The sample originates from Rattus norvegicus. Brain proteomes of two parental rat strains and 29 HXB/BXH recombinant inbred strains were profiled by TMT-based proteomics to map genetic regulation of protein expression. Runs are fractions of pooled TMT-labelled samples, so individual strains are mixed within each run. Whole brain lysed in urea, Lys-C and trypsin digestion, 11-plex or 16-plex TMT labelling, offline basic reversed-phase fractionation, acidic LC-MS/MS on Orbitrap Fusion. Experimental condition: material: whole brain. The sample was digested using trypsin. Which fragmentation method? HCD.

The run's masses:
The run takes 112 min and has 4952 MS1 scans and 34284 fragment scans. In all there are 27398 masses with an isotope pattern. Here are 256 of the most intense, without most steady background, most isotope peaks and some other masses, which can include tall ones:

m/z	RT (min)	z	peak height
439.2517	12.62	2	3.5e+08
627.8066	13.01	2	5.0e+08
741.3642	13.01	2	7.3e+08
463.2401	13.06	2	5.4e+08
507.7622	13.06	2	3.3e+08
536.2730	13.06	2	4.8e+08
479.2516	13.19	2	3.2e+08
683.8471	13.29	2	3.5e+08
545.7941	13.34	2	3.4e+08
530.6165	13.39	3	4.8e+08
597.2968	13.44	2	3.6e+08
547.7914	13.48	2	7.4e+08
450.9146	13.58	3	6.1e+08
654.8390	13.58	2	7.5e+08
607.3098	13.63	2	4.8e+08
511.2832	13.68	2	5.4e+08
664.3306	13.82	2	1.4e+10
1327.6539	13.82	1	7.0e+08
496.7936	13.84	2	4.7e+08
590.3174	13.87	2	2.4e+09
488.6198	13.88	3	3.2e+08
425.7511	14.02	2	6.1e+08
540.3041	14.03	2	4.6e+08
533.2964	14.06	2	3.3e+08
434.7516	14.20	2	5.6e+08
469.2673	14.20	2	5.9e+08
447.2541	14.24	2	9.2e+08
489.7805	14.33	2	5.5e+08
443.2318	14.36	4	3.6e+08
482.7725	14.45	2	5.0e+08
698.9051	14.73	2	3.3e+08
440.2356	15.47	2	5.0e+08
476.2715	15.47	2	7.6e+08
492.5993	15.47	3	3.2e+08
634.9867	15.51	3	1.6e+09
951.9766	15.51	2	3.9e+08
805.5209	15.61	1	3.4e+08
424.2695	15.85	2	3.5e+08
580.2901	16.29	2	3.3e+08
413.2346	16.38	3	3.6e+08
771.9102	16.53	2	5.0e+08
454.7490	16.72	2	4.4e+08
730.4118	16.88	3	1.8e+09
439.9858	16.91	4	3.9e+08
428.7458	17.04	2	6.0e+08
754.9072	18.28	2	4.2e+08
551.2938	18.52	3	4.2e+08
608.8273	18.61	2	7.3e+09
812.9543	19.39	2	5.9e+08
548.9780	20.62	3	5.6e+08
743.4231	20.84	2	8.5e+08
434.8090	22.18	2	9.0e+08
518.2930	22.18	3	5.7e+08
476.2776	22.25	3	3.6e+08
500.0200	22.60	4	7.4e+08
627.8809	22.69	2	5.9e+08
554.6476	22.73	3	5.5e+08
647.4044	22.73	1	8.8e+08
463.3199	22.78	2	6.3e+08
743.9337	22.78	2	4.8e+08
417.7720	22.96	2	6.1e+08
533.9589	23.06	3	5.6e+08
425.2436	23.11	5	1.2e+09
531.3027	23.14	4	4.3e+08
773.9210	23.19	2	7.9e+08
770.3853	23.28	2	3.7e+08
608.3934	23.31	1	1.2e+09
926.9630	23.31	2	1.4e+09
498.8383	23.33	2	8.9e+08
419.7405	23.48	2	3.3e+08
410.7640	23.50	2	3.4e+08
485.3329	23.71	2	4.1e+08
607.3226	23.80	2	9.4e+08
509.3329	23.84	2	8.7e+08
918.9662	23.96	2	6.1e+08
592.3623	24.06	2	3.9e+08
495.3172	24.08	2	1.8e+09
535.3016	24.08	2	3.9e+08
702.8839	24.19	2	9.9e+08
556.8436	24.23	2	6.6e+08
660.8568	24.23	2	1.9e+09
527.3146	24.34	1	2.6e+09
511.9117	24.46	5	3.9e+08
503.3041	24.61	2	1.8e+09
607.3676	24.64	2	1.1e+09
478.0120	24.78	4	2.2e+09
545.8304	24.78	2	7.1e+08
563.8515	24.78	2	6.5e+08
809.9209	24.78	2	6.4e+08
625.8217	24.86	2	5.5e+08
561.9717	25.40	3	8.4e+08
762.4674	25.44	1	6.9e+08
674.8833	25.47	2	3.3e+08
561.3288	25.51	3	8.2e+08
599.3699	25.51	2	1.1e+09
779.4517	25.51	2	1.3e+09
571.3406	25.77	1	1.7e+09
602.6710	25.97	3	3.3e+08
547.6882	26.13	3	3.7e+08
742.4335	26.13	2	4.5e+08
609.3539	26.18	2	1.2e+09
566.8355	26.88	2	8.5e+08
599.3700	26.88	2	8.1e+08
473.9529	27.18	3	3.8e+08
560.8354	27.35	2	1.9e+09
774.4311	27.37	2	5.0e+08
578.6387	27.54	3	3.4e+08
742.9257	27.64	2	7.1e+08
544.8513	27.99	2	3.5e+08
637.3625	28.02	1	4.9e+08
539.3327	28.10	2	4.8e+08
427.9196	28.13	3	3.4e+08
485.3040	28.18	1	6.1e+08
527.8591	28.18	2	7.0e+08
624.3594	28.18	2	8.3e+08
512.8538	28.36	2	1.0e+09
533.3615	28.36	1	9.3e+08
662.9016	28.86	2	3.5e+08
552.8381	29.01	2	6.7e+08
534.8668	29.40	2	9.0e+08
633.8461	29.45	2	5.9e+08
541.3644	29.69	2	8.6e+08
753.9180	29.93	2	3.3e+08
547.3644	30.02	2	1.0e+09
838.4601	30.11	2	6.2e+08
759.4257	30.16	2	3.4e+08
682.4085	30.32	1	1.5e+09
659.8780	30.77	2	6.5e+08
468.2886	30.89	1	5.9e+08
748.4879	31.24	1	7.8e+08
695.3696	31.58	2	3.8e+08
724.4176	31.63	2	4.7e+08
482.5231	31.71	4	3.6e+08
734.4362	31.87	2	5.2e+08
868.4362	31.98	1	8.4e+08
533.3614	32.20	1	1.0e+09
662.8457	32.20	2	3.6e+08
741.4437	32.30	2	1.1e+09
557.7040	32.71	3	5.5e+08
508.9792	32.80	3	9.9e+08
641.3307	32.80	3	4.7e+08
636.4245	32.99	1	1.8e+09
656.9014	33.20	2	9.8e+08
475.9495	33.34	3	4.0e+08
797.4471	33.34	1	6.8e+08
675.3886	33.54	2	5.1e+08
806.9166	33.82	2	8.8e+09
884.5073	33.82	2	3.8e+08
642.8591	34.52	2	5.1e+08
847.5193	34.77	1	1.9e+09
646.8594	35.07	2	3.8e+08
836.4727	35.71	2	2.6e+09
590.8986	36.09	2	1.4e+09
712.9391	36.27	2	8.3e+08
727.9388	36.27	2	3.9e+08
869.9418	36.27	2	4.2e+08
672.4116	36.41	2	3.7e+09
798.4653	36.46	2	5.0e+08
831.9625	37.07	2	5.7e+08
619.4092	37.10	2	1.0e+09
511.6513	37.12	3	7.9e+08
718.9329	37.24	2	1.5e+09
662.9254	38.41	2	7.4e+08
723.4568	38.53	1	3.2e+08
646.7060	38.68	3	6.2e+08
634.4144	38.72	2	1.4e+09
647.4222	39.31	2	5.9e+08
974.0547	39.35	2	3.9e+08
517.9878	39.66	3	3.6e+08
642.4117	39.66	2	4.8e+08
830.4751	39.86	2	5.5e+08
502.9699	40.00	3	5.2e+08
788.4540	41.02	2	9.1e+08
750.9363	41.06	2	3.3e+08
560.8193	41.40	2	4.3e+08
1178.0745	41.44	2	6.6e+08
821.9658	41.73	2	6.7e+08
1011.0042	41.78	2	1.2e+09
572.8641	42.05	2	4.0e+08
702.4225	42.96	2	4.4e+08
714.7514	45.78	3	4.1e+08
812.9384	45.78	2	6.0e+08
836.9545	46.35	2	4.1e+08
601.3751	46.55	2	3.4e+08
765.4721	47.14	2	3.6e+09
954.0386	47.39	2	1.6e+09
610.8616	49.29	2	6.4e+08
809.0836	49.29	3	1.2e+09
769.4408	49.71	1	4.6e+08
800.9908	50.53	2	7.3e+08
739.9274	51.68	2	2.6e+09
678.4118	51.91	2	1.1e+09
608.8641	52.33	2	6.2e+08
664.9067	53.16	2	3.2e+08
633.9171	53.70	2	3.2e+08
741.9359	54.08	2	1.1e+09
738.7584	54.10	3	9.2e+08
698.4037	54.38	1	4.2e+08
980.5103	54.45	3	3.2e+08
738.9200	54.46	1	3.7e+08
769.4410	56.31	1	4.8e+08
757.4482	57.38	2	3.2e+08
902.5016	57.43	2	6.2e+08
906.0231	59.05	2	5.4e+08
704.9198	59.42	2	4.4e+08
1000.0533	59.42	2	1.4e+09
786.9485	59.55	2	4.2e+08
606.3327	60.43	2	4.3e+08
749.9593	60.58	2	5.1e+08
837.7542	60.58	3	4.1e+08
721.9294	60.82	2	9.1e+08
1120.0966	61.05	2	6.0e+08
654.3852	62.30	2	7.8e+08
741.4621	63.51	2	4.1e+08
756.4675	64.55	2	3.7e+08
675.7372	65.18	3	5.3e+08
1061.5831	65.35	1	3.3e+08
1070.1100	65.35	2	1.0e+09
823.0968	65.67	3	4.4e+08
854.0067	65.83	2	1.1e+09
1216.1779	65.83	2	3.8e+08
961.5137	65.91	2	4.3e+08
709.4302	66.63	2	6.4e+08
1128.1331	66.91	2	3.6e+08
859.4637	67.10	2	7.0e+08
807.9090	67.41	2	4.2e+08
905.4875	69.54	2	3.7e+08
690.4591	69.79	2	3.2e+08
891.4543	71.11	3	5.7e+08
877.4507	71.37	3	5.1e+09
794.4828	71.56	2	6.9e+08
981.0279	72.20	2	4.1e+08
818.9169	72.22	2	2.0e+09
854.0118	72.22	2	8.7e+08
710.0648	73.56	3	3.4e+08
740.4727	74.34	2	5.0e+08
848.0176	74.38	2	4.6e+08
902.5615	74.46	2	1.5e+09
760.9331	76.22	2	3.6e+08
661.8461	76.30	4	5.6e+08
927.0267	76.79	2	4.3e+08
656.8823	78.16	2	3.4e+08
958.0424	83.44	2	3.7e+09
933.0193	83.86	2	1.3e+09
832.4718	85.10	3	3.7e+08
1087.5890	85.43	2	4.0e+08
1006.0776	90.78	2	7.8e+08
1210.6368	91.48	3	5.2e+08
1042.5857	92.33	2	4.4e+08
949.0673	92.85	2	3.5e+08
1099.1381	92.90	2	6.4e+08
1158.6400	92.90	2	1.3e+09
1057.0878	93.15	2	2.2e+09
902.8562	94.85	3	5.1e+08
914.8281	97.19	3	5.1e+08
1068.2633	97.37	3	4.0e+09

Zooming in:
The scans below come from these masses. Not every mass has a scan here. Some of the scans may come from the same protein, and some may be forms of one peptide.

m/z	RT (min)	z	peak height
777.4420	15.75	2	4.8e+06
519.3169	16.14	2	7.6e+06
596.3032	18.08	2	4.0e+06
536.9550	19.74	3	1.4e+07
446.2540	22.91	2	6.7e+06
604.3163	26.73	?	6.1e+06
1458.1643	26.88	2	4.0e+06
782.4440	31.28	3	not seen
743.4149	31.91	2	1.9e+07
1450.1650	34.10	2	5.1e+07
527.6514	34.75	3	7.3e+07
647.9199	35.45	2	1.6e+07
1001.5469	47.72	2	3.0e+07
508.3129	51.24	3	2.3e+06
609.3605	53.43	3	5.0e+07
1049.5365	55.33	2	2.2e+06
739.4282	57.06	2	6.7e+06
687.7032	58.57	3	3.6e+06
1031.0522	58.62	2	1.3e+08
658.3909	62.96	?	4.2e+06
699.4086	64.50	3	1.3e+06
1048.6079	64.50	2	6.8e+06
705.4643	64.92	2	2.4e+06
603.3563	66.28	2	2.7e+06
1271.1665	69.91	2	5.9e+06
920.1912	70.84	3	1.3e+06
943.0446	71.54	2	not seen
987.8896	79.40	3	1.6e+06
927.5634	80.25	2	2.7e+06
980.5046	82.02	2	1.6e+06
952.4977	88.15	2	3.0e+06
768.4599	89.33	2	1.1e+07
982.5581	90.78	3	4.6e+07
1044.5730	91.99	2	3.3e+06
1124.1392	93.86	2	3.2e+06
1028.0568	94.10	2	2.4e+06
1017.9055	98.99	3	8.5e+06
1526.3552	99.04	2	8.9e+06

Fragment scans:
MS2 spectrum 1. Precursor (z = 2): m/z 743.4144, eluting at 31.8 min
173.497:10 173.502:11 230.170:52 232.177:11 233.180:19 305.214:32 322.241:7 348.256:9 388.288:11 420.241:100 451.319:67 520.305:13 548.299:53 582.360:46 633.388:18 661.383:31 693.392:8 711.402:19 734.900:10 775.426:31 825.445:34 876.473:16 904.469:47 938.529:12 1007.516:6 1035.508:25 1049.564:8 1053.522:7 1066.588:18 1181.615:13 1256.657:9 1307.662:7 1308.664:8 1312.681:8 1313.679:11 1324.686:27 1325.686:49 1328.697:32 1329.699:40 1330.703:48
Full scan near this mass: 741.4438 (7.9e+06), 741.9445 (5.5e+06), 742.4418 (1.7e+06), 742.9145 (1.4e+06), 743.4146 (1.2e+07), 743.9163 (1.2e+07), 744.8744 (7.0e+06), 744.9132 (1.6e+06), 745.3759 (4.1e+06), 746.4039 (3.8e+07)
Ion assignments: 305.214 tag ion, 420.241 b1, 451.319 y1, 520.305 a2, 548.299 b2, 582.360 y2, 633.388 a3, 661.383 b3, 693.392 y3-18, 711.402 y3, 734.900 parent-17^2+, 775.426 b4, 825.445 y4, 876.473 a5, 904.469 b5, 938.529 y5, 1007.516 a6, 1035.508 b6, 1049.564 y6-17, 1066.588 y6
Proposed peptides:
- [TMTpro]-DQLNEMK[TMTpro] (confidence 0.99)
Protein: Microtubule-actin cross-linking factor 1 (Macf1, D3ZHV2)

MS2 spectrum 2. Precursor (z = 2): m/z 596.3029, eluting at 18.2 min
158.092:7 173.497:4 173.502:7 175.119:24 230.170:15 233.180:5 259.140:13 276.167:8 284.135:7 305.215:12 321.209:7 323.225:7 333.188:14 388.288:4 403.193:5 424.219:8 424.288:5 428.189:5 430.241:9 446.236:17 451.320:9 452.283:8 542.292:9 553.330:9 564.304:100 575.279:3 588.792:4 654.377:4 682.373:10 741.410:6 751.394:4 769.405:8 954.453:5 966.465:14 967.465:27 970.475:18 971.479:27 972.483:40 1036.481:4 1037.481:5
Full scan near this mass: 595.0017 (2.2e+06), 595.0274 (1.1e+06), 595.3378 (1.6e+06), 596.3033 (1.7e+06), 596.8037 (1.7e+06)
Ion assignments: 158.092 y1-17, 175.119 y1, 259.140 y2-17, 276.167 y2, 305.215 tag ion, 424.288 a1, 446.236 y4-64, 452.283 b1, 553.330 b2, 564.304 parent-64^2+, 575.279 y5-64, 654.377 a3, 682.373 b3, 741.410 a4, 751.394 b4-18, 769.405 b4
Proposed peptides:
- [TMTpro]-FTESM[Oxidation]TR (confidence 0.99)
Protein: Asc-type amino acid transporter 1 (Slc7a10, P63116)

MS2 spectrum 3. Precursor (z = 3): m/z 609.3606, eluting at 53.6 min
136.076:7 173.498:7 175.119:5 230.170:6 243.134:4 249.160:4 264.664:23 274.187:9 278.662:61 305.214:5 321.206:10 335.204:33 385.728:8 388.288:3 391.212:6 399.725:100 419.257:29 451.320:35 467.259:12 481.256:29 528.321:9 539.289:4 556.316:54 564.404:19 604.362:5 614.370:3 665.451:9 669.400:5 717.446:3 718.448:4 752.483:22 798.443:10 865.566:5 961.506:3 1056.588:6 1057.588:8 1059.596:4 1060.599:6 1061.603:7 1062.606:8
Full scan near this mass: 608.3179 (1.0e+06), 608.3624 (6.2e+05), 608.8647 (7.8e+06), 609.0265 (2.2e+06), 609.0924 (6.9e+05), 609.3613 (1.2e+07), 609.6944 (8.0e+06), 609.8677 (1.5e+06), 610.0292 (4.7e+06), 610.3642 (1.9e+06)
Ion assignments: 136.076 imm(Y), 243.134 LE internal, 278.662 b2^2+, 305.214 tag ion, 335.204 b3^2+, 391.212 b4-17^2+, 399.725 b4^2+, 419.257 b1, 451.320 y1, 481.256 b5^2+, 528.321 a2, 539.289 b2-17, 556.316 b2, 564.404 y2, 665.451 y3, 669.400 b3, 752.483 y4, 798.443 b4, 865.566 y5, 961.506 b5, 1056.588 b6-18
Proposed peptides:
- [TMTpro]-NHLEYLSTLK[TMTpro] (confidence 0.99)
Protein: Amino acid transporter heavy chain SLC3A2 (Slc3a2, Q794F9)

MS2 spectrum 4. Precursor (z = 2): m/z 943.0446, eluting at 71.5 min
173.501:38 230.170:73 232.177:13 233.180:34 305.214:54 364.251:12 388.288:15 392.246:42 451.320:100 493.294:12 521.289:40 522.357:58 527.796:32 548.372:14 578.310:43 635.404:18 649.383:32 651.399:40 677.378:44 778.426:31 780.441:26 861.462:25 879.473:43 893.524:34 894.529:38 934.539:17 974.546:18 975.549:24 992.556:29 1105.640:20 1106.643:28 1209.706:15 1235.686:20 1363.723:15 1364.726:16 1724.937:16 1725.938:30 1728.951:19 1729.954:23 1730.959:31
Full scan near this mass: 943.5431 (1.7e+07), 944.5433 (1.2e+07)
Ion assignments: 305.214 tag ion, 364.251 a1, 392.246 b1, 451.320 y1, 493.294 a2, 521.289 b2, 522.357 y2, 578.310 b3, 649.383 a4, 651.399 y3, 677.378 b4, 778.426 b5, 780.441 y4, 861.462 b6-18, 879.473 b6, 893.524 y5, 894.529 y5 13C, 974.546 b7-18, 992.556 b7, 1105.640 b8, 1363.723 b10, 1364.726 b10 13C
Proposed peptides:
- [TMTpro]-SEGVTTILEEAK[TMTpro] (confidence 0.99)
Protein: Protein diaphanous homolog 1 (Diaph1, F1M775)

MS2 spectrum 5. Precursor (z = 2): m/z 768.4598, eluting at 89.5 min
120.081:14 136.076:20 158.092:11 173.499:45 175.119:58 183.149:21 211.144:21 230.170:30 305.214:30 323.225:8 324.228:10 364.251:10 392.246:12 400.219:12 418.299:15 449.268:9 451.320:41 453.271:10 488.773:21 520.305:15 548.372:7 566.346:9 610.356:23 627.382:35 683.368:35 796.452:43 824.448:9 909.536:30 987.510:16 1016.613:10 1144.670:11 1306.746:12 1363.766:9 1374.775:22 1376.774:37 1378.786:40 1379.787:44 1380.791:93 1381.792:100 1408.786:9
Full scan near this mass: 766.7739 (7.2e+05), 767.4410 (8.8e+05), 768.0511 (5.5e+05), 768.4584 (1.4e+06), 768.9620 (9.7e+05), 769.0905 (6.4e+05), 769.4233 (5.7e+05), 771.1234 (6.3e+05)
Ion assignments: 136.076 imm(Y), 158.092 y1-17, 175.119 y1, 305.214 tag ion, 324.228 LIP internal, 364.251 a1, 392.246 b1, 400.219 y3-17, 449.268 b2, 453.271 PLLE internal, 520.305 b3, 610.356 y5-17, 627.382 y5, 683.368 b4, 796.452 b5, 909.536 b6, 1016.613 y8, 1144.670 y10
Proposed peptides:
- [TMTpro]-SGAYLIPLLER (confidence 0.99)
Protein: Probable ATP-dependent RNA helicase DDX6 (Ddx6, D3ZD73)

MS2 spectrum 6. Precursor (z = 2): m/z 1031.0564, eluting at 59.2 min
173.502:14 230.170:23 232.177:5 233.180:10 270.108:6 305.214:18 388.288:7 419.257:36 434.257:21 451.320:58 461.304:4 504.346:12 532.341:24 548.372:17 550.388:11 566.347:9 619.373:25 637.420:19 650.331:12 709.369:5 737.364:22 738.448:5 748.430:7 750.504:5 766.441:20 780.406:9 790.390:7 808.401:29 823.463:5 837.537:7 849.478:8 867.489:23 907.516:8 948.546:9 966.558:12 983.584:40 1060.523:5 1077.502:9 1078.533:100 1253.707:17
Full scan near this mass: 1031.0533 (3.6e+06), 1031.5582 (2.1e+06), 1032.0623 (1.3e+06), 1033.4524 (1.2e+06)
Ion assignments: 270.108 PGD internal, 305.214 tag ion, 434.257 b1, 451.320 y1, 550.388 y2, 637.420 y3, 650.331 b3, 709.369 a4, 737.364 b4, 750.504 y4, 780.406 a5, 790.390 b5-18, 808.401 b5, 837.537 y5, 1077.502 b8, 1253.707 y9
Proposed peptides:
- [TMTpro]-ESESAPGDFSLSVK[TMTpro] (confidence 0.99)
Protein: Growth factor receptor-bound protein 2 (Grb2, P62994)

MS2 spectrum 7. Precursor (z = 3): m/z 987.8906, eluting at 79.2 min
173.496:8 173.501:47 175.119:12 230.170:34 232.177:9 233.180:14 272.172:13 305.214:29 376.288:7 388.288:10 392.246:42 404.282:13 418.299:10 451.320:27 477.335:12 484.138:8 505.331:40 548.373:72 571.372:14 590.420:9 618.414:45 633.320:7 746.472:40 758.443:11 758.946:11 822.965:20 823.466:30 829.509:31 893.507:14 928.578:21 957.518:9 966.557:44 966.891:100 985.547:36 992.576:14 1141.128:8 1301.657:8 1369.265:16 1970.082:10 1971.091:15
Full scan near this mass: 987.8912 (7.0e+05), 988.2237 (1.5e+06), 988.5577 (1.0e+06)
Ion assignments: 305.214 tag ion, 392.246 b1, 451.320 y1, 477.335 a2, 505.331 b2, 548.373 y2, 571.372 y7^2+, 590.420 a3, 618.414 b3, 746.472 b4, 758.443 y11^2+, 758.946 y11^2+ 13C, 822.965 y12^2+, 823.466 y12^2+ 13C, 829.509 b5-64, 893.507 b5, 928.578 b6-64, 966.557 parent-64^3+, 966.891 parent-64^3+ 13C, 985.547 y15^2+, 992.576 b6, 1970.082 y15, 1971.091 y15 13C
Proposed peptides:
- [TMTpro]-SLLQM[Oxidation]VPLDEGTSERPLQVPK[TMTpro] (confidence 0.99)
Protein: Inositol polyphosphate 5-phosphatase OCRL (Ocrl, D3ZGS3)

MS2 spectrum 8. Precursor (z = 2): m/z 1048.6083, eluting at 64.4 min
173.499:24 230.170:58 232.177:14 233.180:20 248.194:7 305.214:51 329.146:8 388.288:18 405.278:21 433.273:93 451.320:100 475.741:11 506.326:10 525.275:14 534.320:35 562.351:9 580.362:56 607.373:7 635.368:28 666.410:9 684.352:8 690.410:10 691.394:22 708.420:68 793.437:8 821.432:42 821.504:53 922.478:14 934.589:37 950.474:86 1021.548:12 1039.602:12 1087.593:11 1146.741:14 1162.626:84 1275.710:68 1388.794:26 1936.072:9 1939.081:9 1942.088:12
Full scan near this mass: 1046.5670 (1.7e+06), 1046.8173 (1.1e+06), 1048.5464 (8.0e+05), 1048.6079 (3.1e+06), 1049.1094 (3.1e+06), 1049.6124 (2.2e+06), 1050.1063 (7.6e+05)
Ion assignments: 305.214 tag ion, 405.278 a1, 433.273 b1, 451.320 y1, 506.326 a2, 534.320 b2, 562.351 y2-18, 580.362 y2, 607.373 a3, 635.368 b3, 690.410 y3-18, 691.394 y3-17, 708.420 y3, 793.437 a5, 821.432 b5, 821.504 y4, 922.478 a6, 934.589 y5, 950.474 b6, 1039.602 parent-18^2+, 1146.741 y7, 1162.626 b8, 1275.710 b9, 1388.794 b10
Proposed peptides:
- [TMTpro]-QTTGEEVLLIQEK[TMTpro] (confidence 0.99)
Protein: Microtubule-actin cross-linking factor 1 (Macf1, D3ZHV2)

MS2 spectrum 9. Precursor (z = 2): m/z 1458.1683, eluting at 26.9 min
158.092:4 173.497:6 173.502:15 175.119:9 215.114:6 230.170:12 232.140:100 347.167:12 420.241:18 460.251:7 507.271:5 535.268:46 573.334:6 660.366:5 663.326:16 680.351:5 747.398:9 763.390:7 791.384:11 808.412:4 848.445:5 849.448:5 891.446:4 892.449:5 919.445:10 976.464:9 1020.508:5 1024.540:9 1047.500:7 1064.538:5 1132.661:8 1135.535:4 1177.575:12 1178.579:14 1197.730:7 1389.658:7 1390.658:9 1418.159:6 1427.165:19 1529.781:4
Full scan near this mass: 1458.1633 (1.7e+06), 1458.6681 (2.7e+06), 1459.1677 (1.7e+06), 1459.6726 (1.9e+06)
Ion assignments: 158.092 y1-17, 175.119 y1, 215.114 y2-17, 232.140 y2, 347.167 y3, 420.241 b1, 460.251 y4, 507.271 a2, 535.268 b2, 573.334 y5, 660.366 y6, 663.326 b3, 747.398 y7, 763.390 a4, 791.384 b4, 848.445 y8, 849.448 y8 13C, 891.446 a5, 919.445 b5, 976.464 b6, 1047.500 b7, 1177.575 y11, 1178.579 y11 13C, 1389.658 y13, 1390.658 y13 13C
Proposed peptides:
- [TMTpro]-DDQQQGASM[Oxidation]GTSPDNSQTSSLIDGR (confidence 0.99)
Protein: Long-chain-fatty-acid--CoA ligase ACSBG1 (Acsbg1, Q924N5)

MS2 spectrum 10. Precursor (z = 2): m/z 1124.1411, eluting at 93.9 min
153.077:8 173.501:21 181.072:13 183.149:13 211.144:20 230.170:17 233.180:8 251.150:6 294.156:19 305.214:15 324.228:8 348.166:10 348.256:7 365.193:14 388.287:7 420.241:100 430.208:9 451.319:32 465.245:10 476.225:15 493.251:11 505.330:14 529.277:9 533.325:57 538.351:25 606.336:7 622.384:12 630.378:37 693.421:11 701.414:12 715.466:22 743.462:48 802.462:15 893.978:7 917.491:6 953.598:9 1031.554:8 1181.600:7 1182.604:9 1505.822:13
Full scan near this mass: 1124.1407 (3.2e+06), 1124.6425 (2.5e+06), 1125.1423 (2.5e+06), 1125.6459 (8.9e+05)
Ion assignments: 183.149 LP-28 internal, 211.144 LP internal, 305.214 tag ion, 324.228 LPI internal, 420.241 b1, 451.319 y1, 505.330 a2, 533.325 b2, 538.351 y2, 630.378 b3, 701.414 y3, 715.466 a4, 743.462 b4, 802.462 y4, 917.491 y5, 953.598 b6, 1181.600 y7, 1182.604 y7 13C
Proposed peptides:
- [TMTpro]-DLPIPIITYDTYSK[TMTpro] (confidence 0.99)
Protein: Chimaerin (Chn2, A6K0U4)

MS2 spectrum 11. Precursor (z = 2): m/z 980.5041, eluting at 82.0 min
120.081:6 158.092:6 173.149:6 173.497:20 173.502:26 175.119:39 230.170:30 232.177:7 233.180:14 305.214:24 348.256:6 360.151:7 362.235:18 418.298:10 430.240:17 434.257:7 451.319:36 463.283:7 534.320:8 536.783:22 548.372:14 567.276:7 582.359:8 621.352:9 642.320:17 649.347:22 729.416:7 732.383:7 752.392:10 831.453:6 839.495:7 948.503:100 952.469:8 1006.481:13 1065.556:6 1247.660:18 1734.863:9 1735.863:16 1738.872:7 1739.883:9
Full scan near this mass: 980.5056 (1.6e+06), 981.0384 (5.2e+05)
Ion assignments: 158.092 y1-17, 175.119 y1, 305.214 tag ion, 360.151 y3-17, 362.235 b1, 463.283 b2, 534.320 b3, 621.352 a4, 649.347 b4, 732.383 b5-64, 752.392 y6, 831.453 b6-64, 948.503 parent-64^2+, 952.469 y8, 1065.556 y9, 1247.660 y11-64
Proposed peptides:
- [TMTpro]-GTADM[Oxidation]VLAELYVSDR (confidence 0.99)
Protein: Asparagine--tRNA ligase, cytoplasmic (Nars1, F1LPV0)

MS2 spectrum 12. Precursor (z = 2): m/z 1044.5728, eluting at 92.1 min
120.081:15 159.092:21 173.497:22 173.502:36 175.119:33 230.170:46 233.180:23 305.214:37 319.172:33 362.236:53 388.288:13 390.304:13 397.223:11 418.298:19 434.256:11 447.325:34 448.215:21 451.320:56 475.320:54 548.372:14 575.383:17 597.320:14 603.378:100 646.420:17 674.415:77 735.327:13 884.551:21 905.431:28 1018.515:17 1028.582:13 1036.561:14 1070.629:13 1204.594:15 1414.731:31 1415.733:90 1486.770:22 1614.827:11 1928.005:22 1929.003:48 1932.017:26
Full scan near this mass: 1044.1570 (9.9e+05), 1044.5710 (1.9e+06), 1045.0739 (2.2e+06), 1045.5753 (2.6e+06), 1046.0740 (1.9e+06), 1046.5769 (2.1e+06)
Ion assignments: 159.092 imm(W), 175.119 y1, 305.214 tag ion, 319.172 y3, 362.236 b1, 397.223 PLW internal, 447.325 a2, 448.215 y4, 475.320 b2, 575.383 a3, 603.378 b3, 646.420 a4, 674.415 b4, 735.327 y7, 884.551 b6, 905.431 y9, 1018.515 y10, 1070.629 b7, 1204.594 y11, 1414.731 y13
Proposed peptides:
- [TMTpro]-GLQAPLWIGLASEEGSR (confidence 0.99)
Protein: C-type mannose receptor 2 (Mrc2, Q4TU93)

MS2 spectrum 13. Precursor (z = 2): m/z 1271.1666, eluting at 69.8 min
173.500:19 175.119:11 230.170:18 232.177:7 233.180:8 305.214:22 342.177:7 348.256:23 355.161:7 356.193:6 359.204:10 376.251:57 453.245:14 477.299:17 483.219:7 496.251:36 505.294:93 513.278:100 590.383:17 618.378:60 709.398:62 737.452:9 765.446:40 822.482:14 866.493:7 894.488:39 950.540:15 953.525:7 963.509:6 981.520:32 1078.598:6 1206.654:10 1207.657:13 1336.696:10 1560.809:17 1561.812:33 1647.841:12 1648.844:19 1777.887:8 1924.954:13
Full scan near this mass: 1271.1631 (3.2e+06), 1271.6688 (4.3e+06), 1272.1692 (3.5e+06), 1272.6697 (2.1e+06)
Ion assignments: 175.119 y1, 305.214 tag ion, 342.177 y3-17, 348.256 a1, 355.161 PQE internal, 359.204 y3, 376.251 b1, 477.299 a2, 483.219 PQEQ internal, 496.251 y5-17, 505.294 b2, 513.278 y5, 590.383 a3, 618.378 b3, 709.398 y7, 737.452 a4, 765.446 b4, 822.482 y8, 866.493 a5, 894.488 b5, 950.540 y10, 953.525 a6, 963.509 b6-18, 981.520 b6, 1078.598 y11, 1560.809 y15, 1647.841 y16, 1648.844 y16 13C
Proposed peptides:
- [TMTpro]-AELFESPQEQQGALPVPGPSR (confidence 0.99)
Protein: DENN domain containing 4B (Dennd4b, F1LTT7)

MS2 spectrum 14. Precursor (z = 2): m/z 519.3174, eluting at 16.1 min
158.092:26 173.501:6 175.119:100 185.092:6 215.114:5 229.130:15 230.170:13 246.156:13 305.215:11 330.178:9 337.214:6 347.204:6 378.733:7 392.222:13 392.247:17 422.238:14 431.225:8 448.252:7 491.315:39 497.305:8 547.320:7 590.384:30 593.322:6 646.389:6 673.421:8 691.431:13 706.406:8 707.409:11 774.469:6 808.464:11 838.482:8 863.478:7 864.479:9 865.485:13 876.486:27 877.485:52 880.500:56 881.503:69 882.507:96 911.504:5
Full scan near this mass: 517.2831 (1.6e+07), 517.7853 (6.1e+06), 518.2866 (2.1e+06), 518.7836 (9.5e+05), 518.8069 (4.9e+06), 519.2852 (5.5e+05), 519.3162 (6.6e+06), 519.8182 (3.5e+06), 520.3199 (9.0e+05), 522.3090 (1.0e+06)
Ion assignments: 158.092 y1-17, 175.119 y1, 229.130 y2-17, 246.156 y2, 305.215 tag ion, 330.178 y3-17, 347.204 y3, 392.247 b1, 431.225 y4-17, 448.252 y4, 491.315 b2, 547.320 y5, 590.384 b3, 646.389 y6, 673.421 b4-18, 691.431 b4, 774.469 b5-18
Proposed peptides:
- [TMTpro]-SVVTTAR (confidence 0.99)
Protein: SWI/SNF-related matrix-associated actin-dependent regulator of chromatin subfamily E member 1 (Smarce1, Q56A18)

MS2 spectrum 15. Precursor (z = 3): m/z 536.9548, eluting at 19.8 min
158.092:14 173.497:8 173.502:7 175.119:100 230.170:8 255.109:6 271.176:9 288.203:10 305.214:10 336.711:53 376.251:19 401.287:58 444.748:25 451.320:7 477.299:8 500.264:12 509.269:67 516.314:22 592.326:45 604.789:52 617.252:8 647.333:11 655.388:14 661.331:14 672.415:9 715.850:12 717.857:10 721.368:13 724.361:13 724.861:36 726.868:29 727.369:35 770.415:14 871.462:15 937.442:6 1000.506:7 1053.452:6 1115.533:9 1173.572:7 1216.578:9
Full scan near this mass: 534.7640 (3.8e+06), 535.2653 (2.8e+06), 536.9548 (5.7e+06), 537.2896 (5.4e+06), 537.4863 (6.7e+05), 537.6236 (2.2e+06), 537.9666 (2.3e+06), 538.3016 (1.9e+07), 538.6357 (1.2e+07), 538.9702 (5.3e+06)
Ion assignments: 158.092 y1-17, 175.119 y1, 271.176 y2-17, 288.203 y2, 305.214 tag ion, 336.711 y5^2+, 376.251 b1, 401.287 y3, 444.748 y7^2+, 477.299 b2, 500.264 y8-18^2+, 509.269 y8^2+, 516.314 y4, 592.326 b3, 604.789 b8^2+, 655.388 y5-17, 661.331 b9^2+, 672.415 y5, 721.368 b4, 770.415 y6-17, 871.462 y7-17, 937.442 b6, 1000.506 y8-17, 1115.533 y9-17, 1216.578 y10-17
Proposed peptides:
- [TMTpro]-ATDETDRDIIR (confidence 0.99)
Protein: Microtubule-actin cross-linking factor 1 (Macf1, D3ZHV2)

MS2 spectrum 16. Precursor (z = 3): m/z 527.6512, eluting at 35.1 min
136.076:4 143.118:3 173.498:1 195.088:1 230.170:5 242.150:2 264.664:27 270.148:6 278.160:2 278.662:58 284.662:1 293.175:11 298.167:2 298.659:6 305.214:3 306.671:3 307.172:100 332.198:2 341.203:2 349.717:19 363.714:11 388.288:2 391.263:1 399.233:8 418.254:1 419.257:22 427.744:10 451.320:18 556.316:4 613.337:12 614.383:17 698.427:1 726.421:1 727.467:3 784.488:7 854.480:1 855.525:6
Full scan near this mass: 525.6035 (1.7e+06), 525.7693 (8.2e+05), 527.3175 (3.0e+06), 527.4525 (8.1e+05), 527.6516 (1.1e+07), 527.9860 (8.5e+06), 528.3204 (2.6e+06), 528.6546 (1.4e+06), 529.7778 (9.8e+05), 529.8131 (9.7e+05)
Ion assignments: 136.076 imm(Y), 195.088 HG internal, 242.150 GIA internal, 270.148 b2-17^2+, 278.662 b2^2+, 298.167 b3-18^2+, 298.659 b3-17^2+, 305.214 tag ion, 307.172 b3^2+, 363.714 b4^2+, 391.263 a1, 399.233 b5^2+, 419.257 b1, 427.744 b6^2+, 451.320 y1, 556.316 b2, 613.337 b3, 614.383 y2, 698.427 a4, 726.421 b4, 727.467 y3, 784.488 y4, 854.480 b6, 855.525 y5
Proposed peptides:
- [TMTpro]-NHGIAGLYK[TMTpro] (confidence 0.99)
Protein: Mitochondrial glutamate carrier 1 (Slc25a22, A0A0G2K5L2)

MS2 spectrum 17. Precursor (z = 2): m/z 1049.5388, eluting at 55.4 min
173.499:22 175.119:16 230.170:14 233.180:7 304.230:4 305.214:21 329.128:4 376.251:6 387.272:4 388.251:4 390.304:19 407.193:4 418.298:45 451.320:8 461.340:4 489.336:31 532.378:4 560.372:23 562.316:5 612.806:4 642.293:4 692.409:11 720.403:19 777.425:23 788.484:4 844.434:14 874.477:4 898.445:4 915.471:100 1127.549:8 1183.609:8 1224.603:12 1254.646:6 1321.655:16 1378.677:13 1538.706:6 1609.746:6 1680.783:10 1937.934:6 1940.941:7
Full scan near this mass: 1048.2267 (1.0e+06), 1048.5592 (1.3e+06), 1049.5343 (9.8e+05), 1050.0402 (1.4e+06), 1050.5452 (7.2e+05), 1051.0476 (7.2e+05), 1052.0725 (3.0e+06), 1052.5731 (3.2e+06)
Ion assignments: 175.119 y1, 305.214 tag ion, 329.128 APC[Carbamidomethyl] internal, 387.272 y3, 390.304 a1, 407.193 PPPD internal, 418.298 b1, 461.340 a2, 489.336 b2, 532.378 a3, 560.372 b3, 612.806 y11^2+, 692.409 a4, 720.403 b4, 777.425 b5, 844.434 y7, 874.477 b6, 898.445 y8-17, 915.471 y8, 1127.549 y10, 1183.609 b9, 1224.603 y11, 1254.646 b10, 1321.655 y12, 1378.677 y13, 1538.706 y14, 1609.746 y15, 1680.783 y16
Proposed peptides:
- [TMTpro]-LAAC[Carbamidomethyl]GPPPDAPC[Carbamidomethyl]AELVR (confidence 0.99)
Protein: Insulin-like growth factor-binding protein 2 (Igfbp2, P12843)

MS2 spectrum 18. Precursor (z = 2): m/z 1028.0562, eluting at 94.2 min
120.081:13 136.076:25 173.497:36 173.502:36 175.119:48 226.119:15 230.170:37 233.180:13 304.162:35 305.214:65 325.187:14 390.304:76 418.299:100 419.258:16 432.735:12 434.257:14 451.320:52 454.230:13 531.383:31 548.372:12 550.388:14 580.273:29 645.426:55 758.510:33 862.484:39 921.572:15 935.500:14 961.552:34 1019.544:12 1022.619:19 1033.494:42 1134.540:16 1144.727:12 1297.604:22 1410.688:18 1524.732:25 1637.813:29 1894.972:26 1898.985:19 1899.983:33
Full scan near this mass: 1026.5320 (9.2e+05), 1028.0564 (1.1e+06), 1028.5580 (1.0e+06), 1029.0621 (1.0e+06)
Ion assignments: 120.081 imm(F), 136.076 imm(Y), 175.119 y1, 304.162 y2, 305.214 tag ion, 325.187 PLN internal, 390.304 a1, 418.299 b1, 454.230 PLNE internal, 531.383 b2, 580.273 y4, 645.426 b3, 758.510 b4, 921.572 b5, 1019.544 parent-17^2+, 1022.619 b6, 1033.494 y8, 1134.540 y9, 1297.604 y10, 1410.688 y11, 1524.732 y12, 1637.813 y13
Proposed peptides:
- [TMTpro]-ILNLYTPLNEFEER (confidence 0.99)
Protein: Myosin Vb (Myo5b, A0ABK0L669)

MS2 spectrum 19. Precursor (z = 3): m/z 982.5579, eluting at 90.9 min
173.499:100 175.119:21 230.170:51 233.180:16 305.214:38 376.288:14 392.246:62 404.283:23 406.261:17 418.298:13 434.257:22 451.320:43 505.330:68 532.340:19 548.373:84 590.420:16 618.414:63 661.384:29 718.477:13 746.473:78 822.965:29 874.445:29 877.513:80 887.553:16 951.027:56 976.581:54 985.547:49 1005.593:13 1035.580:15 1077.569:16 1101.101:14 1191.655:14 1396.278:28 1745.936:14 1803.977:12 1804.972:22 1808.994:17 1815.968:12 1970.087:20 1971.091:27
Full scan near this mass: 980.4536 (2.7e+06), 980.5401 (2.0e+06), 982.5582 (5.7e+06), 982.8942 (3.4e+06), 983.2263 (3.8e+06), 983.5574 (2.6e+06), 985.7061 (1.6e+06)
Compared with scan 7, this peptide measures about 16.00 Da lighter. Shared peaks include scan 7's b2, b3, b4, y1, y2, y12^2+, y15 and y15^2+. Moved by the same mass: scan 7's b5 to 877.513, b6 to 976.581.
Ion assignments: 305.214 tag ion, 392.246 b1, 451.320 y1, 505.330 b2, 548.373 y2, 590.420 a3, 618.414 b3, 718.477 a4, 746.473 b4, 822.965 y12^2+, 877.513 b5, 976.581 b6, 985.547 y15^2+, 1077.569 b17-17^2+, 1970.087 y15, 1971.091 y15 13C
Proposed peptides:
- [TMTpro]-SLLQMVPLDEGTSERPLQVPK[TMTpro] (confidence 0.90)
Protein: Inositol polyphosphate 5-phosphatase OCRL (Ocrl, D3ZGS3)

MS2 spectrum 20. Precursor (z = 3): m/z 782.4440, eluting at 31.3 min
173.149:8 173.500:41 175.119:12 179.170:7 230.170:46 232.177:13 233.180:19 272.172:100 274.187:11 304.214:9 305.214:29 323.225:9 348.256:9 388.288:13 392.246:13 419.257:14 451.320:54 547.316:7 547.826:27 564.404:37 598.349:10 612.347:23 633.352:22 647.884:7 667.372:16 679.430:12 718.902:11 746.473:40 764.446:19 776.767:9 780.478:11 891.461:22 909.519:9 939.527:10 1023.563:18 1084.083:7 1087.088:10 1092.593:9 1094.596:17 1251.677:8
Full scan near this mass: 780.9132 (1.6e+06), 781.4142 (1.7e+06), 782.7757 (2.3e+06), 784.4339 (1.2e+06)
Ion assignments: 305.214 tag ion, 419.257 b1, 451.320 y1, 547.316 b2, 547.826 b4^2+, 564.404 y2, 612.347 b5^2+, 679.430 y3, 718.902 b7^2+, 776.767 parent-17^3+, 780.478 y4, 891.461 b10^2+, 909.519 y5, 1023.563 y6, 1251.677 y8
Proposed peptides:
- [TMTpro]-NQK[TMTpro]DEVNETDLK[TMTpro] (confidence 0.99)
Protein: Amino acid transporter heavy chain SLC3A2 (Slc3a2, Q794F9)

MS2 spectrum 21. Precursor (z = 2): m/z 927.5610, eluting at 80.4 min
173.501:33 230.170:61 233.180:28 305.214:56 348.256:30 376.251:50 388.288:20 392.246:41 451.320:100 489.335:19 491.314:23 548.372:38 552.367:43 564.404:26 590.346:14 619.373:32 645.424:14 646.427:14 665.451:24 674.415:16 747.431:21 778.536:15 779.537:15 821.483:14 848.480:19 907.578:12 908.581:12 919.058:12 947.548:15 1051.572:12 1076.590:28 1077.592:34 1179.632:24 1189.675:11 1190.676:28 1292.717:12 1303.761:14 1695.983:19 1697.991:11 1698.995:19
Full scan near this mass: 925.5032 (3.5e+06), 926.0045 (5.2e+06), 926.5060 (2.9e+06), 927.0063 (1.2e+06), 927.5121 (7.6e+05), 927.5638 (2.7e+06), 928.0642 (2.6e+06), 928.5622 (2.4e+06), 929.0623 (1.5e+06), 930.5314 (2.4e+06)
Ion assignments: 305.214 tag ion, 392.246 b1, 451.320 y1, 491.314 b2, 552.367 y2, 619.373 b3, 665.451 y3, 747.431 b4, 778.536 y4, 848.480 b5, 907.578 y5, 908.581 y5 13C, 947.548 b6, 1076.590 b7, 1077.592 b7 13C, 1189.675 b8
Proposed peptides:
- [TMTpro]-SVQQTVELLTK[TMTpro] (confidence 0.99)
Protein: Mediator of RNA polymerase II transcription subunit 20 (Med20, Q5XIE9)

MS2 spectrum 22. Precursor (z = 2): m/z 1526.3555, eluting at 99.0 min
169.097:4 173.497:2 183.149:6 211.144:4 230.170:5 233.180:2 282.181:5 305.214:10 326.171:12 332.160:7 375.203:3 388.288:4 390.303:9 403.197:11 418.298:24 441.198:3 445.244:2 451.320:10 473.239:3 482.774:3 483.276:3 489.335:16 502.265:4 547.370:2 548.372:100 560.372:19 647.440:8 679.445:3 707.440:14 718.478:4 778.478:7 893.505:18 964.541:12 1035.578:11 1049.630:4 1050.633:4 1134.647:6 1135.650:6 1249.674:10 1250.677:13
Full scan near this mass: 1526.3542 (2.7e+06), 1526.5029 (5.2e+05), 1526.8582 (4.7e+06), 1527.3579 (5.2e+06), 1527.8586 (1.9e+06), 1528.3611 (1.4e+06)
Ion assignments: 169.097 AP internal, 183.149 PI-28 internal, 211.144 PI internal, 282.181 PLA internal, 305.214 tag ion, 326.171 DPI internal, 332.160 PAY internal, 390.303 a1, 403.197 APAY internal, 418.298 b1, 441.198 DPID internal, 451.320 y1, 473.239 PIDF internal, 489.335 b2, 502.265 PAYAV internal, 548.372 y2, 560.372 b3, 647.440 y3, 679.445 a4, 707.440 b4, 718.478 y4, 778.478 b5, 893.505 b6, 964.541 b7, 1035.578 b8, 1049.630 y7, 1050.633 y7 13C, 1134.647 b9, 1135.650 b9 13C, 1249.674 b10, 1250.677 b10 13C
Proposed peptides:
- [TMTpro]-IAAFADAAVDPIDFPLAPAYAVPK[TMTpro] (confidence 0.99)
Protein: Acetyl-CoA acetyltransferase, mitochondrial (Acat1, P17764)

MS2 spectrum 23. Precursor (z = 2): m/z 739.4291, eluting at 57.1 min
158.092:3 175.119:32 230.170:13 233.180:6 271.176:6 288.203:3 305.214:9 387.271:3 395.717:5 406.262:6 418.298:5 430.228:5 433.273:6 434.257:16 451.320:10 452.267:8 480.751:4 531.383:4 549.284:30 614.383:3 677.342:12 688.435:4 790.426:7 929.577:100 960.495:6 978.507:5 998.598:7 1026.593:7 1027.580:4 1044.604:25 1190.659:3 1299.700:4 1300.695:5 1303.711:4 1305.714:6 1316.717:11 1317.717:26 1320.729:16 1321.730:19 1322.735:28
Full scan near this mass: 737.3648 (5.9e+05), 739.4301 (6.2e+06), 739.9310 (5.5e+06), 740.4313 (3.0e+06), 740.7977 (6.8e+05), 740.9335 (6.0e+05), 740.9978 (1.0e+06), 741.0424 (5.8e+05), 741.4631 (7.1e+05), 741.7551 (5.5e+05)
Ion assignments: 158.092 y1-17, 175.119 y1, 271.176 y2-17, 288.203 y2, 305.214 tag ion, 387.271 y3, 406.262 a1, 434.257 b1, 549.284 b2, 677.342 b4, 688.435 y6, 790.426 b5, 929.577 y9, 960.495 b7-18, 978.507 b7, 1026.593 y10-18, 1027.580 y10-17, 1044.604 y10, 1190.659 b9
Proposed peptides:
- [TMTpro]-EDGAISTIVLR (confidence 0.99)
Protein: T-complex protein 1 subunit theta (Cct8, D4ACB8)

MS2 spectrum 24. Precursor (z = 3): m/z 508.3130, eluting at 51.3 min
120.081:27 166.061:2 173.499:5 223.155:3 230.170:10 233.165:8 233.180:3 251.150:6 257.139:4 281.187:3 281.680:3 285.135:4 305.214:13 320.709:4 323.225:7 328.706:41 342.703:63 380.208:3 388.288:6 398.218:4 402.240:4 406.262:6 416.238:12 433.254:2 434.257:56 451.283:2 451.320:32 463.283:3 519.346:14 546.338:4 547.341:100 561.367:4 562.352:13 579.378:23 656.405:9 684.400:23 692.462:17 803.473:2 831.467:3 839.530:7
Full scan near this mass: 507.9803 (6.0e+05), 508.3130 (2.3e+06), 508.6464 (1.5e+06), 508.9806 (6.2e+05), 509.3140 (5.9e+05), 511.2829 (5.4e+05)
Ion assignments: 120.081 imm(F), 223.155 LH-28 internal, 251.150 LH internal, 257.139 HF-28 internal, 281.680 y2-17^2+, 285.135 HF internal, 305.214 tag ion, 342.703 b3^2+, 398.218 LHF internal, 406.262 a1, 416.238 b4^2+, 434.257 b1, 451.320 y1, 519.346 a2, 547.341 b2, 561.367 y2-18, 562.352 y2-17, 579.378 y2, 656.405 a3, 684.400 b3, 692.462 y3, 803.473 a4, 831.467 b4, 839.530 y4
Proposed peptides:
- [TMTpro]-ELHFLQK[TMTpro] (confidence 0.99)
Protein: Intraflagellar transport protein 81 homolog (Ift81, P83829)

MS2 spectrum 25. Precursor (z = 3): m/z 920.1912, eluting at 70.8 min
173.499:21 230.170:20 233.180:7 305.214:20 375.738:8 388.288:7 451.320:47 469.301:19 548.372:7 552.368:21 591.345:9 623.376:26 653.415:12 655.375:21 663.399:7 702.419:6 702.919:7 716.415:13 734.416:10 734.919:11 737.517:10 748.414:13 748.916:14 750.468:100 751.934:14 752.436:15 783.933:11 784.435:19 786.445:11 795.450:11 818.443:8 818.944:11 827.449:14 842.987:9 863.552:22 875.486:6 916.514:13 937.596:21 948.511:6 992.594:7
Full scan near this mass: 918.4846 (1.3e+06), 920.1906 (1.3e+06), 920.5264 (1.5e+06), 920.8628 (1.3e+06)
Ion assignments: 305.214 tag ion, 375.738 y4^2+, 451.320 y1, 469.301 b3^2+, 552.368 y2, 591.345 b5^2+, 623.376 y9-18^2+, 653.415 y3, 655.375 b6^2+, 716.415 y10-18^2+, 737.517 b1, 748.414 b7^2+, 748.916 b7^2+ 13C, 750.468 y4, 783.933 b8^2+, 784.435 b8^2+ 13C, 818.443 b9-18^2+, 818.944 b9-18^2+ 13C, 827.449 b9^2+, 863.552 y5, 875.486 b10-17^2+, 937.596 b3, 948.511 b11^2+, 992.594 y6
Proposed peptides:
- [TMTpro]-K[TMTpro]AEPM[Oxidation]QWASLELPTTK[TMTpro] (confidence 0.99)
Protein: Cysteine and histidine-rich domain-containing protein 1 (Chordc1, D4A4T9)

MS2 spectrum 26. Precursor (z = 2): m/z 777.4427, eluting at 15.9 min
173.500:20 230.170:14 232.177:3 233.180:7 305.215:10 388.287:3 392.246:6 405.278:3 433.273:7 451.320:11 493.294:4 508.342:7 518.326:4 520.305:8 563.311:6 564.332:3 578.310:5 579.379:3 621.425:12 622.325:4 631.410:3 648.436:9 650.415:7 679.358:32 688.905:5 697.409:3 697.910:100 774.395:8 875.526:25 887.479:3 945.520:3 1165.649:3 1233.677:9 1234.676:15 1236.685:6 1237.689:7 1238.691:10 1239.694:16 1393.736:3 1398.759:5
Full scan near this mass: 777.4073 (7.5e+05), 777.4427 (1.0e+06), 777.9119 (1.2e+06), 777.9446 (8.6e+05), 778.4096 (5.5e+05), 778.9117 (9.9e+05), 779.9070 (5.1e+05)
Ion assignments: 305.215 tag ion, 392.246 b1, 451.320 y1, 493.294 b2, 564.332 b3, 579.379 y2, 650.415 y3, 679.358 b4, 875.526 y5
Proposed peptides:
- [TMTpro]-STADPQAQK[TMTpro] (confidence 0.99)
Protein: Heat shock 70 kDa protein 14 (Hspa14, Q6AYB4)

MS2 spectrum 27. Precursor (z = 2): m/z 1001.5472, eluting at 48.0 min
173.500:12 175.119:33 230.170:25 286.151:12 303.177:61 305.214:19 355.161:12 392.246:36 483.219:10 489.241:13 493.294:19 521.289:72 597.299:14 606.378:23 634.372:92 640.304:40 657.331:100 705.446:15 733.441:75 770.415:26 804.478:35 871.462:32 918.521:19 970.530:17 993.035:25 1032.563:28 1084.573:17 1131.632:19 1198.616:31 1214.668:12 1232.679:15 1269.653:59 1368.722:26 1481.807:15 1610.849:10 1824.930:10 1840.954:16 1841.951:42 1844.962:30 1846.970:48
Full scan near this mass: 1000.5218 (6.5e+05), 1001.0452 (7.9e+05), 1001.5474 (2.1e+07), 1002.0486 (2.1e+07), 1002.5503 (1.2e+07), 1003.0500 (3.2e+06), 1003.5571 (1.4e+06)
Ion assignments: 175.119 y1, 286.151 y2-17, 303.177 y2, 305.214 tag ion, 355.161 PAGE internal, 392.246 b1, 483.219 PAGEQ internal, 489.241 y4, 493.294 a2, 521.289 b2, 606.378 a3, 634.372 b3, 640.304 y6-17, 657.331 y6, 705.446 a4, 733.441 b4, 770.415 y7, 804.478 b5, 871.462 y8, 918.521 b6, 970.530 y9, 993.035 parent-17^2+, 1032.563 b7, 1084.573 y10, 1131.632 b8, 1198.616 y11, 1214.668 b9-18, 1232.679 b9, 1269.653 y12, 1368.722 y13, 1481.807 y14, 1610.849 y15
Proposed peptides:
- [TMTpro]-SELVANNVTLPAGEQR (confidence 0.99)
Protein: Lamina-associated polypeptide 2, isoform beta (Tmpo, Q62733)

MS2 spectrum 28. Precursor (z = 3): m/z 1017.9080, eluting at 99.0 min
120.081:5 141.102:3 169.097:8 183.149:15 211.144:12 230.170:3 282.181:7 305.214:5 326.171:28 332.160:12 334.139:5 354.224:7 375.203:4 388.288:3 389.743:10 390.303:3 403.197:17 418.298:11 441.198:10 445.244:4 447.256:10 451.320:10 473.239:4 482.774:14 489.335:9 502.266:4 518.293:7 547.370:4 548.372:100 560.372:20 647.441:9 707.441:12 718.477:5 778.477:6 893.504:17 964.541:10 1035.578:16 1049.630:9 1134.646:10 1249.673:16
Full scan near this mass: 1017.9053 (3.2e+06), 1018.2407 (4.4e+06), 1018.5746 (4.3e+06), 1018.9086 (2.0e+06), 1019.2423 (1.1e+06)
Same neutral mass as scan 22, in a different charge state and at about the same time. The peaks in common include that scan's b8, b9, b10, y1, y2, y3, y4 and y7.
Ion assignments: 120.081 imm(F), 141.102 AP-28 internal, 169.097 AP internal, 183.149 PI-28 internal, 211.144 PI internal, 282.181 PLA internal, 305.214 tag ion, 326.171 DPI internal, 332.160 PAY internal, 334.139 FAD internal, 390.303 a1, 403.197 APAY internal, 418.298 b1, 441.198 DPID internal, 451.320 y1, 473.239 PIDF internal, 489.335 b2, 502.266 PAYAV internal, 548.372 y2, 560.372 b3, 647.441 y3, 707.441 b4, 718.477 y4, 778.477 b5, 893.504 b6, 964.541 b7, 1035.578 b8, 1049.630 y7, 1134.646 b9, 1249.673 b10
Proposed peptides:
- [TMTpro]-IAAFADAAVDPIDFPLAPAYAVPK[TMTpro] (confidence 0.99)
Protein: Acetyl-CoA acetyltransferase, mitochondrial (Acat1, P17764)

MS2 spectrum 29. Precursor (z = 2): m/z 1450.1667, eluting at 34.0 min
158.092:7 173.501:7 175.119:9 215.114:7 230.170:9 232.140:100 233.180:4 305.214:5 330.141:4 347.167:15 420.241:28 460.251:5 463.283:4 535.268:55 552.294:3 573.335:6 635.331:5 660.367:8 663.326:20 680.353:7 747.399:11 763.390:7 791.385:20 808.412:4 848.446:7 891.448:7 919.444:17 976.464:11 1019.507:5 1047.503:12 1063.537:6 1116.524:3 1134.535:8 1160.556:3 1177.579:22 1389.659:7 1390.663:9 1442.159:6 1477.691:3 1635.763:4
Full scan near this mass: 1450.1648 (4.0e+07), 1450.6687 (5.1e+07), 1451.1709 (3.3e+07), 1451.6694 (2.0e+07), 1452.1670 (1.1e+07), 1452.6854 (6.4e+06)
Compared with scan 9, this peptide measures about 16.00 Da lighter. Shared peaks include that scan's y3, y4, y5, y6, y7, y8, y11 and y13.
Ion assignments: 158.092 y1-17, 175.119 y1, 215.114 y2-17, 232.140 y2, 305.214 tag ion, 330.141 y3-17, 347.167 y3, 420.241 b1, 460.251 y4, 535.268 b2, 573.335 y5, 635.331 a3, 660.367 y6, 663.326 b3, 747.399 y7, 763.390 a4, 791.385 b4, 848.446 y8, 891.448 a5, 919.444 b5, 976.464 b6, 1019.507 a7, 1047.503 b7, 1063.537 y10, 1116.524 b8-18, 1134.535 b8, 1160.556 y11-17, 1177.579 y11, 1389.659 y13, 1390.663 y13 13C
Proposed peptides:
- [TMTpro]-DDQQQGASMGTSPDNSQTSSLIDGR (confidence 0.99)
Protein: Long-chain-fatty-acid--CoA ligase ACSBG1 (Acsbg1, Q924N5)

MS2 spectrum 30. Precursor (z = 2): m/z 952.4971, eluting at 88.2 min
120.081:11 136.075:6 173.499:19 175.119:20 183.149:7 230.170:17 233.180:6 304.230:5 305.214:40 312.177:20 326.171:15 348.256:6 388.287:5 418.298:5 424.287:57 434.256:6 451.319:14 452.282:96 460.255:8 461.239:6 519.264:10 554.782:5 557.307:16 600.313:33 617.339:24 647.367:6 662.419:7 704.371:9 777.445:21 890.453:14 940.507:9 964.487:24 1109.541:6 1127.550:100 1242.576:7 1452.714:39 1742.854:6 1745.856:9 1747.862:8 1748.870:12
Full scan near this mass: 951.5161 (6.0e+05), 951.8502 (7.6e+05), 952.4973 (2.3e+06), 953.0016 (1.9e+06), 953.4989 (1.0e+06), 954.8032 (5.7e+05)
Ion assignments: 120.081 imm(F), 136.075 imm(Y), 175.119 y1, 305.214 tag ion, 326.171 PID internal, 424.287 a1, 452.282 b1, 600.313 y5-17, 617.339 y5, 662.419 b3, 704.371 y6, 777.445 b4, 940.507 b5, 964.487 y8, 1109.541 y9-18, 1127.550 y9, 1242.576 y10, 1452.714 y12
Proposed peptides:
- [TMTpro]-FPIDYPYSPPTFR (confidence 0.99)
Protein: E2 ubiquitin-conjugating enzyme (Ube2r2, B2RZ96)

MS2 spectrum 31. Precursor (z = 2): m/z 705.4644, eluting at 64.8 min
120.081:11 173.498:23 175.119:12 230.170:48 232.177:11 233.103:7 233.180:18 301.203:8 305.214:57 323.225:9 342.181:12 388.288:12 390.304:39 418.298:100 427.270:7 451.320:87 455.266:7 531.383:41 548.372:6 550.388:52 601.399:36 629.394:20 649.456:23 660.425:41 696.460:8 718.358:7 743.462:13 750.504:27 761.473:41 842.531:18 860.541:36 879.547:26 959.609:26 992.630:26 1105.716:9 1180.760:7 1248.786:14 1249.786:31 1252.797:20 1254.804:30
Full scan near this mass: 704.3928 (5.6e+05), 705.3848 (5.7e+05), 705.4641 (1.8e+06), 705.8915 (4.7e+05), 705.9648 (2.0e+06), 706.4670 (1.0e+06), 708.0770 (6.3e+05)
Ion assignments: 305.214 tag ion, 390.304 a1, 418.298 b1, 451.320 y1, 531.383 b2, 550.388 y2, 649.456 y3, 660.425 b3, 696.460 parent-18^2+, 743.462 b4-18, 750.504 y4, 761.473 b4, 842.531 b5-18, 860.541 b5, 879.547 y5, 959.609 b6, 992.630 y6
Proposed peptides:
- [TMTpro]-LIETVVK[TMTpro] (confidence 0.99)
Protein: Exocyst complex component 6 (Exoc6, O54923)

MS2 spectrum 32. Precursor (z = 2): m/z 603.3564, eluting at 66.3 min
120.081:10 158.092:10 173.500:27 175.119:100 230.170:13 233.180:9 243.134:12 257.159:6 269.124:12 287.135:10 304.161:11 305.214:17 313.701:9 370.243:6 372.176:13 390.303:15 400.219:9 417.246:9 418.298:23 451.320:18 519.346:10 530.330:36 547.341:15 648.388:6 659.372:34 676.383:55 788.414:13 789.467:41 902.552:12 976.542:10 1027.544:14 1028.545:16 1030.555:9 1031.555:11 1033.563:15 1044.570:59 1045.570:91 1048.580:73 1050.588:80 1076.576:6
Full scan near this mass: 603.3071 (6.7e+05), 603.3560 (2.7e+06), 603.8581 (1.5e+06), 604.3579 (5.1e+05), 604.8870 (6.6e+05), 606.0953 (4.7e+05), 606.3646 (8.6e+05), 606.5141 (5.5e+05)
Ion assignments: 158.092 y1-17, 175.119 y1, 243.134 EL internal, 287.135 y2-17, 304.161 y2, 305.214 tag ion, 372.176 EEL internal, 390.303 a1, 400.219 y3-17, 417.246 y3, 418.298 b1, 519.346 a2, 530.330 y4, 547.341 b2, 648.388 a3, 659.372 y5, 676.383 b3, 788.414 y6, 789.467 b4, 902.552 b5
Proposed peptides:
- [TMTpro]-IEELIER (confidence 0.35)
- [TMTpro]-IEELLER (confidence 0.30)
- [TMTpro]-LEELLER (confidence 0.30)
Protein: Cadherin-like and PC-esterase domain containing 1 (Cped1, A0A8I6AHU9)

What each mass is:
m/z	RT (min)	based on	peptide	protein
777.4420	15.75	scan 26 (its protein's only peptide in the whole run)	[TMTpro]-STADPQAQK[TMTpro]	Hspa14 (rests on one peptide)
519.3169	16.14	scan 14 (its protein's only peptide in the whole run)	[TMTpro]-SVVTTAR	Smarce1 (rests on one peptide)
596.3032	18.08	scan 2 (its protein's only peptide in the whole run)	[TMTpro]-FTESM[Oxidation]TR	Slc7a10 (rests on one peptide)
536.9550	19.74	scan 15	[TMTpro]-ATDETDRDIIR	Macf1
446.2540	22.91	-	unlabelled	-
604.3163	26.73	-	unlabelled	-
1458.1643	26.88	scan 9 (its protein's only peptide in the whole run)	[TMTpro]-DDQQQGASM[Oxidation]GTSPDNSQTSSLIDGR	Acsbg1 (rests on one peptide)
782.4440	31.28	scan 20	[TMTpro]-NQK[TMTpro]DEVNETDLK[TMTpro]	Slc3a2
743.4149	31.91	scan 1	[TMTpro]-DQLNEMK[TMTpro]	Macf1
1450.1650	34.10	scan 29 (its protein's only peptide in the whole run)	[TMTpro]-DDQQQGASMGTSPDNSQTSSLIDGR	Acsbg1 (rests on one peptide)
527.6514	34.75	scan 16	[TMTpro]-NHGIAGLYK[TMTpro]	Slc25a22
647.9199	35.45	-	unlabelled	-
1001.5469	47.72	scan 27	[TMTpro]-SELVANNVTLPAGEQR	Tmpo
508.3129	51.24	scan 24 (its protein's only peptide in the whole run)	[TMTpro]-ELHFLQK[TMTpro]	Ift81 (rests on one peptide)
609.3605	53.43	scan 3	[TMTpro]-NHLEYLSTLK[TMTpro]	Slc3a2
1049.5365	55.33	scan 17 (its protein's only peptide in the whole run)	[TMTpro]-LAAC[Carbamidomethyl]GPPPDAPC[Carbamidomethyl]AELVR	Igfbp2 (rests on one peptide)
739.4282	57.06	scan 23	[TMTpro]-EDGAISTIVLR	Cct8
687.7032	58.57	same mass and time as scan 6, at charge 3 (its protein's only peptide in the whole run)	[TMTpro]-ESESAPGDFSLSVK[TMTpro]	Grb2 (rests on one peptide)
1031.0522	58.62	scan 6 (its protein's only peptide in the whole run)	[TMTpro]-ESESAPGDFSLSVK[TMTpro]	Grb2 (rests on one peptide)
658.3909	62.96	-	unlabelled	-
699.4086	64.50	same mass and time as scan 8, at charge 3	[TMTpro]-QTTGEEVLLIQEK[TMTpro]	Macf1
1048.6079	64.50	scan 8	[TMTpro]-QTTGEEVLLIQEK[TMTpro]	Macf1
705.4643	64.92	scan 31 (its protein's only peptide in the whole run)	[TMTpro]-LIETVVK[TMTpro]	Exoc6 (rests on one peptide)
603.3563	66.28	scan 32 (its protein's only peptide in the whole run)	[TMTpro]-IEELIER (I or L uncertain)	Cped1 (rests on one peptide)
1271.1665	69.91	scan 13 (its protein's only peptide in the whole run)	[TMTpro]-AELFESPQEQQGALPVPGPSR	Dennd4b (rests on one peptide)
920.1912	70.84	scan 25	[TMTpro]-K[TMTpro]AEPM[Oxidation]QWASLELPTTK[TMTpro]	Chordc1
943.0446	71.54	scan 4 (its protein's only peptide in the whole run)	[TMTpro]-SEGVTTILEEAK[TMTpro]	Diaph1 (rests on one peptide)
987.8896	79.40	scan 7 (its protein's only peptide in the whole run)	[TMTpro]-SLLQM[Oxidation]VPLDEGTSERPLQVPK[TMTpro]	Ocrl (rests on one peptide)
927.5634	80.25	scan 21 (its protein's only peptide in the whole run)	[TMTpro]-SVQQTVELLTK[TMTpro]	Med20 (rests on one peptide)
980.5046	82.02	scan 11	[TMTpro]-GTADM[Oxidation]VLAELYVSDR	Nars1
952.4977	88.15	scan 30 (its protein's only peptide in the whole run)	[TMTpro]-FPIDYPYSPPTFR	Ube2r2 (rests on one peptide)
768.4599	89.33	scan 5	[TMTpro]-SGAYLIPLLER	Ddx6
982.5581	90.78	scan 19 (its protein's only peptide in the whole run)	[TMTpro]-SLLQMVPLDEGTSERPLQVPK[TMTpro]	Ocrl (rests on one peptide)
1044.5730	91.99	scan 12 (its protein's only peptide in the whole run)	[TMTpro]-GLQAPLWIGLASEEGSR	Mrc2 (rests on one peptide)
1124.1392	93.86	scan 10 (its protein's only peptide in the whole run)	[TMTpro]-DLPIPIITYDTYSK[TMTpro]	Chn2 (rests on one peptide)
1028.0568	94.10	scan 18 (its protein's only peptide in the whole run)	[TMTpro]-ILNLYTPLNEFEER	Myo5b (rests on one peptide)
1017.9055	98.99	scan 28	[TMTpro]-IAAFADAAVDPIDFPLAPAYAVPK[TMTpro]	Acat1
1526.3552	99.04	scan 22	[TMTpro]-IAAFADAAVDPIDFPLAPAYAVPK[TMTpro]	Acat1

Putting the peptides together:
- Scans 1, 8 and 15: 3 peptides of Microtubule-actin cross-linking factor 1 (Macf1, D3ZHV2). These scans cover residues 3565-3577, 4193-4199 and 4226-4236 of its 5430 residues.
- Scans 3 and 20: 2 peptides of Amino acid transporter heavy chain SLC3A2 (Slc3a2, Q794F9). These scans cover residues 139-148 and 160-171 of its 527 residues.